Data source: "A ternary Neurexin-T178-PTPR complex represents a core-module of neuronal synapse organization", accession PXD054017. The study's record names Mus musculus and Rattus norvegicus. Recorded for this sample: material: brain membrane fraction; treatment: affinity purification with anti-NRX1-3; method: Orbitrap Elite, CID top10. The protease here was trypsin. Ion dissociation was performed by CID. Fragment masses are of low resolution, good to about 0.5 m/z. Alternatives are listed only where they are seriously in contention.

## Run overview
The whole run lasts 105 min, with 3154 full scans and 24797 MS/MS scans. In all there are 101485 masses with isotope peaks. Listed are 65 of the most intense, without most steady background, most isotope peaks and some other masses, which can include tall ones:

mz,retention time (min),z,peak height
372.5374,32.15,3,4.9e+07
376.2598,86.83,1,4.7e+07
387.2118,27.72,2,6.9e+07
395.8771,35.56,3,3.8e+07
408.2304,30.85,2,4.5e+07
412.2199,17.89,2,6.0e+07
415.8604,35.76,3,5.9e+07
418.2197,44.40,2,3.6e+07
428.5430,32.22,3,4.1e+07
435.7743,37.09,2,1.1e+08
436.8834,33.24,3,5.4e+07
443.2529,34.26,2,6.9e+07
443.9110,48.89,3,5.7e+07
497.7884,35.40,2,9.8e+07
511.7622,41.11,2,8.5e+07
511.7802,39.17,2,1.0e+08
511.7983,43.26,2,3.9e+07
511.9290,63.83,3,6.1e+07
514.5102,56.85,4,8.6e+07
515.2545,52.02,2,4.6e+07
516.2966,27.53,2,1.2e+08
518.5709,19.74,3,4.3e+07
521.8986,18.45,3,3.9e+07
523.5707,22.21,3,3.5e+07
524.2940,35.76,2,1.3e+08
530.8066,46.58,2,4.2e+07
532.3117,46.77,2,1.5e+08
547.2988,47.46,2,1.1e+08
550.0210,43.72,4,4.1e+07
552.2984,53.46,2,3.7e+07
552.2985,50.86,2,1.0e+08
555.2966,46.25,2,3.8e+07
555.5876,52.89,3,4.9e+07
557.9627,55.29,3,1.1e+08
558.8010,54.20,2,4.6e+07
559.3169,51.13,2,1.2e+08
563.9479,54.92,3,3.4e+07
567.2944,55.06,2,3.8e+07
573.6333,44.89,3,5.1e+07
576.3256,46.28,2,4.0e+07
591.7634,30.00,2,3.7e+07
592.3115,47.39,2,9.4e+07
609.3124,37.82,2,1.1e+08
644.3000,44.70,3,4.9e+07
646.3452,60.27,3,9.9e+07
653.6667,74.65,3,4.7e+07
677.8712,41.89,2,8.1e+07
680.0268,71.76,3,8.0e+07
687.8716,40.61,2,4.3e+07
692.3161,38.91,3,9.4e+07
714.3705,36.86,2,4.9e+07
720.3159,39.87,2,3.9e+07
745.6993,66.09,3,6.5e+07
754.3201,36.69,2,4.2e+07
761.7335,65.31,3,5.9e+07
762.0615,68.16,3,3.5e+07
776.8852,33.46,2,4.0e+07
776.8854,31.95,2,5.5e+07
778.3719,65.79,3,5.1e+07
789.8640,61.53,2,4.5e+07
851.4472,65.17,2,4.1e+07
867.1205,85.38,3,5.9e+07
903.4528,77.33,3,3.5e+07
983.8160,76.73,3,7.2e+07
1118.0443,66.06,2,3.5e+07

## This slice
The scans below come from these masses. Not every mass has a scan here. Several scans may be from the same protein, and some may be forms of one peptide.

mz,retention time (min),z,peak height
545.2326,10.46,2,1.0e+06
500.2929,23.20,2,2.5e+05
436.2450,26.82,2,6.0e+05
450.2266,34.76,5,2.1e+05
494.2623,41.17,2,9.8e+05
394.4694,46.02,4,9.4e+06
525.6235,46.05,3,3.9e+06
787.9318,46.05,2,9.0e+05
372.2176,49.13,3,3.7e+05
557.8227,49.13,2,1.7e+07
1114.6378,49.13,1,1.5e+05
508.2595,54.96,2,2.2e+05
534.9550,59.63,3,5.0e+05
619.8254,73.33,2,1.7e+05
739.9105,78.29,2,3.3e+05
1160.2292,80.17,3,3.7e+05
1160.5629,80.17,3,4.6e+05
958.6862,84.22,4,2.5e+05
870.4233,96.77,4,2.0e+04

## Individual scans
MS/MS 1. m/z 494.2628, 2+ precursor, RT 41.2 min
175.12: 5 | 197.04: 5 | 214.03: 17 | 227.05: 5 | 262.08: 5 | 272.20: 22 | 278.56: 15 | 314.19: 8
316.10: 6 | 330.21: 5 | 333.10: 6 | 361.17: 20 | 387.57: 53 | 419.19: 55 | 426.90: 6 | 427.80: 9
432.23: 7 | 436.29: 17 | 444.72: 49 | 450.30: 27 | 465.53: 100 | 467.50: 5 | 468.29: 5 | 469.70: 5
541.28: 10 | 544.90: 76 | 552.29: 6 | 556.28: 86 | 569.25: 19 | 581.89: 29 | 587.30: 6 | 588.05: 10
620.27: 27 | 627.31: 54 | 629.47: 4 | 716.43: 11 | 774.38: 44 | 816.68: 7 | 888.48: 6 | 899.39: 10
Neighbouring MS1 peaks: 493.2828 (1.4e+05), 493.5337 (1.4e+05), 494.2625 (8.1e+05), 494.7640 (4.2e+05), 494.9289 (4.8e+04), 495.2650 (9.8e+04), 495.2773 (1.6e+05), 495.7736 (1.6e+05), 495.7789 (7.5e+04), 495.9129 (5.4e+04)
What each peak is:
175.12,y1 +R
272.20,y2 +P
419.19,y3 +F
556.28,y4 +H
278.56,y4 2+
627.31,y5 +A
314.19,y5 2+
774.38,y6 +F
387.57,y6 2+
888.48,y7 +N
444.72,y7 2+
214.03,b2 +VN
361.17,b3 +F
432.23,b4 +A
569.25,b5 +H
716.43,b6 +F
197.04,b2-NH3
552.29,b5-NH3
333.10,a3
541.28,a5
Best hit: VNFAHFPR [0.99]
Source protein: Leucine-rich repeat transmembrane neuronal protein 1 (Lrrtm1, Q8K377)

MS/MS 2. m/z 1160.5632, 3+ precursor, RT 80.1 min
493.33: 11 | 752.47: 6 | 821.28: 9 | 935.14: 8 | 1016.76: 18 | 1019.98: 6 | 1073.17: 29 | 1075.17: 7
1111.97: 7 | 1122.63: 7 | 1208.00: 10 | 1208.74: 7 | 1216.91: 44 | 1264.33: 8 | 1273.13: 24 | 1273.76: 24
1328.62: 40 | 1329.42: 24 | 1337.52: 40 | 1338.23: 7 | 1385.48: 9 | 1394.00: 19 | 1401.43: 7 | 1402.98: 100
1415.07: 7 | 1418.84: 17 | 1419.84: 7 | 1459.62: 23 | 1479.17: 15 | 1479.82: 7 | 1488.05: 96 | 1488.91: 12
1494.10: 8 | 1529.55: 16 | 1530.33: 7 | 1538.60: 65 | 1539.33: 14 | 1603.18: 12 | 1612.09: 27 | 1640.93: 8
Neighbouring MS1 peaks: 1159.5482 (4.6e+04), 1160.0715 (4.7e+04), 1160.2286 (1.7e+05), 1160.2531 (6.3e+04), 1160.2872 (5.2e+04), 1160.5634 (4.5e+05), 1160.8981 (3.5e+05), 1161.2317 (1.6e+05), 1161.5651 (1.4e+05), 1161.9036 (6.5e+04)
What each peak is:
493.33,y4
821.28,y14 2+
1016.76,y17 2+ +YLD
1216.91,y20 2+ +TWL
1273.76,y21 2+ +L
1337.52,y22 2+ +Q
1402.98,y23 2+ +M
1459.62,y24 2+ +L
1488.05,y25 2+ +G
1538.60,y26 2+ +T
1612.09,y27 2+ +F
1075.17,y27 3+
1494.10,b26 2+
1122.63,y10-NH3
1208.00,y20-H2O 2+
1328.62,y22-H2O 2+
1479.17,y25-H2O 2+
1529.55,b27 2+ or y26-H2O 2+
1603.18,b28 2+ or y27-H2O 2+
Best hit: AGQFTGLMQLTWLYLDHN[Deamidated]HIC[Carbamidomethyl]SVQGDAFQK [0.50] or AGQFTGLMQLTWLYLDHNHIC[Carbamidomethyl]SVQGDAFQK isolated at M+1 [0.15] or AGQFTGLMQLTWLYLDHNHIC[Carbamidomethyl]SVQ[Deamidated]GDAFQK [0.15] or AGQFTGLMQ[Deamidated]LTWLYLDHNHIC[Carbamidomethyl]SVQGDAFQK [0.05]
Source protein: Leucine-rich repeat transmembrane neuronal protein 1 (Lrrtm1, Q8K377)

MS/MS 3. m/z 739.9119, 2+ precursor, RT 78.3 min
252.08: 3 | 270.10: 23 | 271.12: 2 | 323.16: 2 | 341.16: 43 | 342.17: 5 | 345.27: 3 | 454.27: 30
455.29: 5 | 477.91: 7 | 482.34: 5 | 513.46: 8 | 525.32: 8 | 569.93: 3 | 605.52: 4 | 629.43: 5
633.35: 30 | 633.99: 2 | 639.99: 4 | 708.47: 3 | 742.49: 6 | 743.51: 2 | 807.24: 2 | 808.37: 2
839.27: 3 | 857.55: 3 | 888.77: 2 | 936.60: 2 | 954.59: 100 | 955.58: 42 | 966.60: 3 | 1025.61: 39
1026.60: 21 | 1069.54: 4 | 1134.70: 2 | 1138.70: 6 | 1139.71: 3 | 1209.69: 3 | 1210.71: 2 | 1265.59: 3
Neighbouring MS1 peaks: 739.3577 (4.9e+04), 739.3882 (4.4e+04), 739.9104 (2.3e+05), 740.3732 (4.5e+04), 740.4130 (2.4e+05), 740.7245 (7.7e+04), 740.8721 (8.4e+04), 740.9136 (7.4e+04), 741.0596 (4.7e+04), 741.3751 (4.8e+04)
What each peak is:
345.27,y3 +GLR
482.34,y4 +H
629.43,y5 +F
742.49,y6 +L
857.55,y7 +D
954.59,y8 +P
477.91,y8 2+
1025.61,y9 +A
513.46,y9 2+
1138.70,y10 +L
569.93,y10 2+
1209.69,y11 +A
270.10,b2 +[Formyl]-LQ
341.16,b3 +A
454.27,b4 +L
525.32,b5 +A
1134.70,b10
936.60,y8-H2O
252.08,b2-H2O
323.16,b3-H2O
455.29,b4 isotope
743.51,y6 isotope
955.58,y8 isotope
1026.60,y9 isotope
1139.71,y10 isotope
1210.71,y11 isotope
Best hit: [Formyl]-LQALAPDLFHGLR [0.90]
Source protein: Leucine-rich repeat transmembrane neuronal protein 1 (Lrrtm1, Q8K377)

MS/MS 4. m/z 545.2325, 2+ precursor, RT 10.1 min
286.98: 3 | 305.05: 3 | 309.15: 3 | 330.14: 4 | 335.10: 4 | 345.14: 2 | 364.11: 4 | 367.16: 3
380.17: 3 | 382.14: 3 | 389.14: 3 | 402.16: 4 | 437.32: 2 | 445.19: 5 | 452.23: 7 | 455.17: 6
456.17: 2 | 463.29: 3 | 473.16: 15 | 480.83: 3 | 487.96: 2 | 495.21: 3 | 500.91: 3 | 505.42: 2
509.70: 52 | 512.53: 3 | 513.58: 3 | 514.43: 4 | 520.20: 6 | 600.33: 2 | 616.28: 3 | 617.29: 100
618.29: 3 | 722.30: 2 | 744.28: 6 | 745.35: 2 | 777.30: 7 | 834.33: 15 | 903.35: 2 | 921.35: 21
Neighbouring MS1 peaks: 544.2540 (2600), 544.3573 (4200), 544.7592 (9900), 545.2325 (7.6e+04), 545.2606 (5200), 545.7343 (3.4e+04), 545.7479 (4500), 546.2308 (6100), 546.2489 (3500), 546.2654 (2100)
What each peak is:
335.10,y2 +C[Carbamidomethyl]R
463.29,y3 +Q
520.20,y4 +G
617.29,y5 +P
309.15,y5 2+
777.30,y6 +C[Carbamidomethyl]
389.14,y6 2+
834.33,y7 +G
921.35,y8 +S
509.70,y9 2+ +P
473.16,b5
600.33,y5-NH3
903.35,y8-H2O
455.17,b5-H2O
456.17,b5-H2O isotope
618.29,y5 isotope
Best hit: APSGC[Carbamidomethyl]PGQC[Carbamidomethyl]R [0.99]
Source protein: Leucine-rich repeat transmembrane neuronal protein 1 (Lrrtm1, Q8K377)

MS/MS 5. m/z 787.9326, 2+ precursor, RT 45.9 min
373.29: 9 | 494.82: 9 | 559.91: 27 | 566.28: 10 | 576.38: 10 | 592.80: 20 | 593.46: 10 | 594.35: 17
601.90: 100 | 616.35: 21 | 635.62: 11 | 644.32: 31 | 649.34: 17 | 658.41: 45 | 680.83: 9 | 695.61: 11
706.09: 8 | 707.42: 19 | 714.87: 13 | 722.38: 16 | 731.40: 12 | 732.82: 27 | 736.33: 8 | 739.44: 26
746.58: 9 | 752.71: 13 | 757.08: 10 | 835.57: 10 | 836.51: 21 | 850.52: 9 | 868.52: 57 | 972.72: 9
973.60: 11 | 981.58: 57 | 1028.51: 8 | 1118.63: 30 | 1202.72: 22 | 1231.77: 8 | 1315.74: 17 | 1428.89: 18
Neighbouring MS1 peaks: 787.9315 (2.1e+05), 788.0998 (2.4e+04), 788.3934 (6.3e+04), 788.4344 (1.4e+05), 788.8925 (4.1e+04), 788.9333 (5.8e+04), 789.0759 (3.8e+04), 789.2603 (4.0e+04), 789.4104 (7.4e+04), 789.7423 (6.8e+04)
What each peak is:
373.29,y3 +LIK
739.44,y6 +HND
868.52,y7 +E
981.58,y8 +L
1118.63,y9 +H
559.91,y9 2+
1231.77,y10 +L
616.35,y10 2+
680.83,y11 2+ +E
731.40,y12 2+ +T
594.35,b5
707.42,b6 +L
836.51,b7 +E
973.60,b8 +H
1202.72,b10 +ND
601.90,b10 2+
1315.74,b11 +L
658.41,b11 2+
1428.89,b12 +I
850.52,y7-H2O
576.38,b5-H2O
566.28,a5
722.38,y6-NH3 or y12-H2O 2+
Best hit: LTELHLEHNDLIK [0.99]
Source protein: Leucine-rich repeat transmembrane neuronal protein 1 (Lrrtm1, Q8K377)

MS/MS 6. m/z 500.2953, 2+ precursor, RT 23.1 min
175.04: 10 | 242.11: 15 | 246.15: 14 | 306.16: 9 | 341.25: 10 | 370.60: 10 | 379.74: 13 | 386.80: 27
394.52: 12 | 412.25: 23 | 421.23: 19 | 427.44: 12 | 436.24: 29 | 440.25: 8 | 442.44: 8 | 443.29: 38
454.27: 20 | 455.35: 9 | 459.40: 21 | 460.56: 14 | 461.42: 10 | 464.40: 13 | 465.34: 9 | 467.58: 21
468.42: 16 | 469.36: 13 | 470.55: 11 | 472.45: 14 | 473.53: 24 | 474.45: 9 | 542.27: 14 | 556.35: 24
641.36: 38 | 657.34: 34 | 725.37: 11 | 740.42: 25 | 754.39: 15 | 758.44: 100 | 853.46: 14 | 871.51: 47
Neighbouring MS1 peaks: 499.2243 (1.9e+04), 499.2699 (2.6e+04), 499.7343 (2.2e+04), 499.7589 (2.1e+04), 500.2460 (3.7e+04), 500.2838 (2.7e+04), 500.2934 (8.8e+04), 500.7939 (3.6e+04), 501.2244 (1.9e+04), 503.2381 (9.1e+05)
What each peak is:
175.04,y1 +R
306.16,y2 +M
443.29,y3 +H
556.35,y4 +L
657.34,y5 +T
758.44,y6 +T
379.74,y6 2+
871.51,y7 +L
436.24,y7 2+
242.11,b2 +KL
740.42,y6-H2O
853.46,y7-H2O
Best hit: KLTTLHMR [0.99]
Source protein: Leucine-rich repeat transmembrane neuronal protein 1 (Lrrtm1, Q8K377)

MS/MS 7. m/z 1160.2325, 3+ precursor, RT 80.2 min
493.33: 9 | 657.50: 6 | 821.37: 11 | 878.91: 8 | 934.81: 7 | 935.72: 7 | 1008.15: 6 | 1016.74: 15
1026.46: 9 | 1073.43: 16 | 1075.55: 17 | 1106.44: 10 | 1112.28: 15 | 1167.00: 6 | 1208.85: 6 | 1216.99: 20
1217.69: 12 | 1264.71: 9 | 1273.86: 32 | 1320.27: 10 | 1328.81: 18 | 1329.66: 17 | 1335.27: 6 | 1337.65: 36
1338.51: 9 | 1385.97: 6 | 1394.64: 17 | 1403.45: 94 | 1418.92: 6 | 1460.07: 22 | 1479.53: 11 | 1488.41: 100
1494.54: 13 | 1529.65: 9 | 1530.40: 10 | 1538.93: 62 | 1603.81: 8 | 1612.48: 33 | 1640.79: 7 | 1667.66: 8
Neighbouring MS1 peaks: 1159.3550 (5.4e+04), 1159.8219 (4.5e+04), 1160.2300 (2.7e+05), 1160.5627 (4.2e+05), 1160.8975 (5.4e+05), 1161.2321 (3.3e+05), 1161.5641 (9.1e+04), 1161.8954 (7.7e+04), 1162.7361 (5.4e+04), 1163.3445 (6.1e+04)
What each peak is:
493.33,y4
1640.79,y14
821.37,y14 2+
934.81,y16 2+ +LD
1016.74,y17 2+ +Y
1073.43,y18 2+ +L
1216.99,y20 2+ +TW
657.50,b7-H2O
Best hit: AGQFTGLMQLTWLYLDHNHIC[Carbamidomethyl]SVQGDAFQK [0.60]
Source protein: Leucine-rich repeat transmembrane neuronal protein 1 (Lrrtm1, Q8K377), if the peptide is right

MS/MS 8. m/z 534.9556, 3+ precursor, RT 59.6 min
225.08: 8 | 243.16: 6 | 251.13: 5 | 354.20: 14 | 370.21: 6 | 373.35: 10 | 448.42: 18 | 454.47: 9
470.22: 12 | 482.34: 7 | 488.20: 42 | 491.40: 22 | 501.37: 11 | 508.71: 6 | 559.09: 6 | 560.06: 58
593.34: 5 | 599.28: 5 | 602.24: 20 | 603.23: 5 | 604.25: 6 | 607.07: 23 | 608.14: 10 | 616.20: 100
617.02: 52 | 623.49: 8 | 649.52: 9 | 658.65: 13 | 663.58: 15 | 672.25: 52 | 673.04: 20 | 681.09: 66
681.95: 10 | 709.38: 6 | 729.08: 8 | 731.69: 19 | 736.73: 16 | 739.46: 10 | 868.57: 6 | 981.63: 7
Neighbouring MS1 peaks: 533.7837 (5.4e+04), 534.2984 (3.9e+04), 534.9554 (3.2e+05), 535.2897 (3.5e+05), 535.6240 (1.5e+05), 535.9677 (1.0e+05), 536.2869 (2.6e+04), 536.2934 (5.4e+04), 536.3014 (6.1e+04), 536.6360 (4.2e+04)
Compared with scan 5, the neutral mass is about 27.99 Da heavier. The peaks in common include that scan's y3, y6, y7, y8, y9 2+, y11 2+ and y12 2+. Shifted by that mass, divided by the ion's charge: scan 5's b11 2+ to 672.25.
What each peak is:
373.35,y3 +LIK
488.20,y4 +D
602.24,y5 +N
739.46,y6 +H
370.21,y6 2+
868.57,y7 +E
981.63,y8 +L
491.40,y8 2+
560.06,y9 2+ +H
681.09,y11 2+ +EL
454.47,y11 3+
731.69,y12 2+ +T
501.37,b8 2+
672.25,b11 2+ +NDL
729.08,b12 2+ +I
470.22,y4-H2O
225.08,b2-H2O
354.20,b3-H2O
604.25,b5-H2O
663.58,b11-H2O 2+
616.20,y10 2+ or b10 2+
603.23,y5 isotope
Best hit: [Formyl]-LTELHLEHNDLIK [0.80] or LT[Formyl]ELHLEHNDLIK [0.05]
Source protein: Leucine-rich repeat transmembrane neuronal protein 1 (Lrrtm1, Q8K377)

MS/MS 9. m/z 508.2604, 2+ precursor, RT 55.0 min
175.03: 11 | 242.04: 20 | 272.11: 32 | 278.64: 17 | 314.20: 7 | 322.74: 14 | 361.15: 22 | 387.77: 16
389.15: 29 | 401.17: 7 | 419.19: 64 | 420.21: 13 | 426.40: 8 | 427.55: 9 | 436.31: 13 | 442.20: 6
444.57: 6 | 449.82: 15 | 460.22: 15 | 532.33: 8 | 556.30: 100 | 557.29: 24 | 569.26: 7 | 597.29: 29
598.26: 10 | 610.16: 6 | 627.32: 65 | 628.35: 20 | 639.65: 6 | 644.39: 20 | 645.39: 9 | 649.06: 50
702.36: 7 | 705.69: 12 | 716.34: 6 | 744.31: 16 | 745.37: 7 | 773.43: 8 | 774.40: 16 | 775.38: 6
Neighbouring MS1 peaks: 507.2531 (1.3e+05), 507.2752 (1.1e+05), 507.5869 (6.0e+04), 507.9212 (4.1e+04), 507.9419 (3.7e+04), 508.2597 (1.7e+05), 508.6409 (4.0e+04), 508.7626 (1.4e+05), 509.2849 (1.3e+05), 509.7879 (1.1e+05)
Relative to scan 1, the neutral mass is about 28.00 Da heavier. Recurring here: scan 1's y2, y3, y4, y4 2+, y5, y5 2+, y6 and y6 2+. Moved by the same mass: scan 1's b2 to 242.04, b3 to 389.15, b4 to 460.22, b5 to 597.29, b6 to 744.31.
What each peak is:
175.03,y1 +R
272.11,y2 +P
419.19,y3 +F
556.30,y4 +H
278.64,y4 2+
627.32,y5 +A
314.20,y5 2+
774.40,y6 +F
387.77,y6 2+
242.04,b2 +[Formyl]-VN
389.15,b3 +F
460.22,b4 +A
597.29,b5 +H
744.31,b6 +F
401.17,y3-H2O
442.20,b4-H2O
361.15,a3
569.26,a5
716.34,a6
420.21,y3 isotope
557.29,y4 isotope
598.26,b5 isotope
628.35,y5 isotope
745.37,b6 isotope
775.38,y6 isotope
Best hit: [Formyl]-VNFAHFPR [0.90]
Source protein: Leucine-rich repeat transmembrane neuronal protein 1 (Lrrtm1, Q8K377)

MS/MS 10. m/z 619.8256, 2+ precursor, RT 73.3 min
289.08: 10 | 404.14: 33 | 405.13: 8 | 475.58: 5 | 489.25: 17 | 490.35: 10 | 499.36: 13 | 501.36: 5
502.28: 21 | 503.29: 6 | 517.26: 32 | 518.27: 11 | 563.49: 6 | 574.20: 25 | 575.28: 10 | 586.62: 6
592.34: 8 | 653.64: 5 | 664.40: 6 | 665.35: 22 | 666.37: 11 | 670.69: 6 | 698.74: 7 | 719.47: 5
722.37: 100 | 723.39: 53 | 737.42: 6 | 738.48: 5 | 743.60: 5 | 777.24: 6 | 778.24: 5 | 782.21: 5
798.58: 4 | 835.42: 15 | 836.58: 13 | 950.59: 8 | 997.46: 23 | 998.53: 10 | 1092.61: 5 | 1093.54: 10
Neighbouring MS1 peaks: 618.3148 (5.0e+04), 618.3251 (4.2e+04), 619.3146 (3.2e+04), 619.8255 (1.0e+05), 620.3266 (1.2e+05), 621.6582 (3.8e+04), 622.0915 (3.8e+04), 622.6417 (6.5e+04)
What each peak is:
502.28,y4
665.35,y5 +Y
722.37,y6 +G
835.42,y7 +I
950.59,y8 +D
289.08,b2 +[Formyl]-FL
404.14,b3 +D
517.26,b4 +I
574.20,b5 +G
737.42,b6 +Y
1092.61,b9 +NQL
499.36,b4-H2O
489.25,a4
405.13,b3 isotope
503.29,y4 isotope
518.27,b4 isotope
575.28,b5 isotope
666.37,y5 isotope
723.39,y6 isotope
Best hit: [Formyl]-FLDIGYNQLK [0.85]
Source protein: Leucine-rich repeat transmembrane neuronal protein 1 (Lrrtm1, Q8K377)

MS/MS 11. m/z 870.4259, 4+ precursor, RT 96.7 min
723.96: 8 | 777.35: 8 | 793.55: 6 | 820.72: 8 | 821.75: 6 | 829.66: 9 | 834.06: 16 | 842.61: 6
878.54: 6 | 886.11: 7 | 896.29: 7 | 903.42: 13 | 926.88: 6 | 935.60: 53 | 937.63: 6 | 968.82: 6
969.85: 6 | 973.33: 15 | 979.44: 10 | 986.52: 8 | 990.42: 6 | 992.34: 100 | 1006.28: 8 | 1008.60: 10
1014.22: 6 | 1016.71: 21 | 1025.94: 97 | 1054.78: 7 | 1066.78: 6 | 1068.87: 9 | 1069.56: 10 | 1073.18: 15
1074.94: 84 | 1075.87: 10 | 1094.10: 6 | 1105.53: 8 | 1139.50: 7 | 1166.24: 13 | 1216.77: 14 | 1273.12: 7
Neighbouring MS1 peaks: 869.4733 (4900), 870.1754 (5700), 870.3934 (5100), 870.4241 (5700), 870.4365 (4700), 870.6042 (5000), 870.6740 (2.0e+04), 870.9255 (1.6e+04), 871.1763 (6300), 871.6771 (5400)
What each peak is:
793.55,y7
979.44,y9 +SV
1139.50,y10 +C[Carbamidomethyl]
878.54,y15 2+
1016.71,y17 2+ +YL
1073.18,y18 2+ +L
1166.24,y19 2+ +W
1216.77,y20 2+ +T
1273.12,y21 2+ +L
973.33,y24 3+ +LMQ
992.34,y25 3+ +G
1025.94,y26 3+ +T
1074.94,y27 3+ +F
1068.87,b28 3+ or y27-H2O 3+
Best hit: AGQFTGLMQLTWLYLDHNHIC[Carbamidomethyl]SVQGDAFQK [0.99]
Source protein: Leucine-rich repeat transmembrane neuronal protein 1 (Lrrtm1, Q8K377)

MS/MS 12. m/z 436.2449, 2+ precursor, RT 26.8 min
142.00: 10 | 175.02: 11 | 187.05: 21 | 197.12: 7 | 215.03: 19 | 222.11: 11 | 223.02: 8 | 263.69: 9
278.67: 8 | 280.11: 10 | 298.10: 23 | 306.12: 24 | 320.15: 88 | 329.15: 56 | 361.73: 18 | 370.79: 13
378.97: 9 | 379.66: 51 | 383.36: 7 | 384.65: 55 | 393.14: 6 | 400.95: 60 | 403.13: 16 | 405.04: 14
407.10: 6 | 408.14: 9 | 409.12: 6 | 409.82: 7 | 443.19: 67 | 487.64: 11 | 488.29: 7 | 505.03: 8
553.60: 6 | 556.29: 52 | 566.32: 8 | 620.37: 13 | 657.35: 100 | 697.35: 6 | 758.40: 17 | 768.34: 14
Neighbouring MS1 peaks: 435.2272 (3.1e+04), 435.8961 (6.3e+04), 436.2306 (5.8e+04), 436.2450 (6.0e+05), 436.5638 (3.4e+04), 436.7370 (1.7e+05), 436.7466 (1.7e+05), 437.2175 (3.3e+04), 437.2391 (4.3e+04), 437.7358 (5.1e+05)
Against scan 6, the neutral mass is about 128.10 Da lighter. Recurring here: that scan's y1, y2, y3, y4, y5, y6 and y6 2+.
What each peak is:
175.02,y1 +R
306.12,y2 +M
443.19,y3 +H
556.29,y4 +L
278.67,y4 2+
657.35,y5 +T
329.15,y5 2+
758.40,y6 +T
379.66,y6 2+
215.03,b2 +LT
566.32,b5 +TLH
697.35,b6 +M
370.79,y6-H2O 2+
197.12,b2-H2O
298.10,b3-H2O
187.05,a2
Best hit: LTTLHMR [0.99]
Source protein: Leucine-rich repeat transmembrane neuronal protein 1 (Lrrtm1, Q8K377)

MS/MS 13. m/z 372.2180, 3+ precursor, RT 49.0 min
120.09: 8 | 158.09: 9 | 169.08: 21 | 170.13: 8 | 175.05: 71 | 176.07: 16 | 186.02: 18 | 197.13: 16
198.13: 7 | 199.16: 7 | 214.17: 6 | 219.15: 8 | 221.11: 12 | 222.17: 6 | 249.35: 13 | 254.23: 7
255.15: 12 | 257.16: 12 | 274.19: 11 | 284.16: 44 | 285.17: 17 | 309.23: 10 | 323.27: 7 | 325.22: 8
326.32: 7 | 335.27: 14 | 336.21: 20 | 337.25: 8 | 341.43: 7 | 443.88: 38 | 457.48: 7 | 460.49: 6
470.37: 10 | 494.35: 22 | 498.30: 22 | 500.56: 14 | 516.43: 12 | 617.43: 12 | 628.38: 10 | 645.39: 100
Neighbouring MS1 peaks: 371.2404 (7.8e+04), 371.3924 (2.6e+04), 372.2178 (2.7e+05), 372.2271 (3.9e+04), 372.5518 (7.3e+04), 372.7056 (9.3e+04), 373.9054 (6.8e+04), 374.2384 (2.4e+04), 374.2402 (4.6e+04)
What each peak is:
175.05,y1 +R
274.19,y2 +V
470.37,y4 +VP
617.43,y5 +F
309.23,y5 2+
186.02,b2 +AN
257.16,b3 +A
498.30,b5 +IQ
645.39,b6 +F
323.27,b6 2+
169.08,b2-NH3
628.38,b6-NH3
158.09,a2 or y1-NH3
120.09,F immonium
Best hit: ANAIQFVPVR [0.99]
Source protein: Leucine-rich repeat transmembrane neuronal protein 1 (Lrrtm1, Q8K377)

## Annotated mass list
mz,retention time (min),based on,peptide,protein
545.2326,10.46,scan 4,APSGC[Carbamidomethyl]PGQC[Carbamidomethyl]R,Lrrtm1
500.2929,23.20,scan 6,KLTTLHMR,Lrrtm1
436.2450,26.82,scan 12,LTTLHMR,Lrrtm1
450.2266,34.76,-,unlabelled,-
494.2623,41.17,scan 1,VNFAHFPR,Lrrtm1
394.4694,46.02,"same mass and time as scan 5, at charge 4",LTELHLEHNDLIK,Lrrtm1
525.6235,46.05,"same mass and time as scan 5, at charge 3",LTELHLEHNDLIK,Lrrtm1
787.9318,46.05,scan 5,LTELHLEHNDLIK,Lrrtm1
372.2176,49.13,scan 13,ANAIQFVPVR,Lrrtm1
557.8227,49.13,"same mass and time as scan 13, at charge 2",ANAIQFVPVR,Lrrtm1
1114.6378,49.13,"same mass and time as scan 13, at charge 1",ANAIQFVPVR,Lrrtm1
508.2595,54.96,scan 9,[Formyl]-VNFAHFPR,Lrrtm1
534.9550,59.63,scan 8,[Formyl]-LTELHLEHNDLIK (site uncertain),Lrrtm1
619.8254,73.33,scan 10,[Formyl]-FLDIGYNQLK,Lrrtm1
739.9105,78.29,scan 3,[Formyl]-LQALAPDLFHGLR,Lrrtm1
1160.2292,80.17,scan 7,AGQFTGLMQLTWLYLDHNHIC[Carbamidomethyl]SVQGDAFQK (uncertain),"Lrrtm1, if the peptide is right"
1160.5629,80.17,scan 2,AGQFTGLMQLTWLYLDHN[Deamidated]HIC[Carbamidomethyl]SVQGDAFQK (uncertain),Lrrtm1
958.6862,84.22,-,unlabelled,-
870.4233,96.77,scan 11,AGQFTGLMQLTWLYLDHNHIC[Carbamidomethyl]SVQGDAFQK,Lrrtm1

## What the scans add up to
- Scans 1, 2, 3, 4, 5, 6, 8, 9, 10, 11, 12 and 13: 9 peptides of Leucine-rich repeat transmembrane neuronal protein 1 (Lrrtm1, Q8K377). These scans cover residues 35-44, 82-111, 149-179, 189-198 and 211-231 of its 522 residues. Scan 7 may belong here too.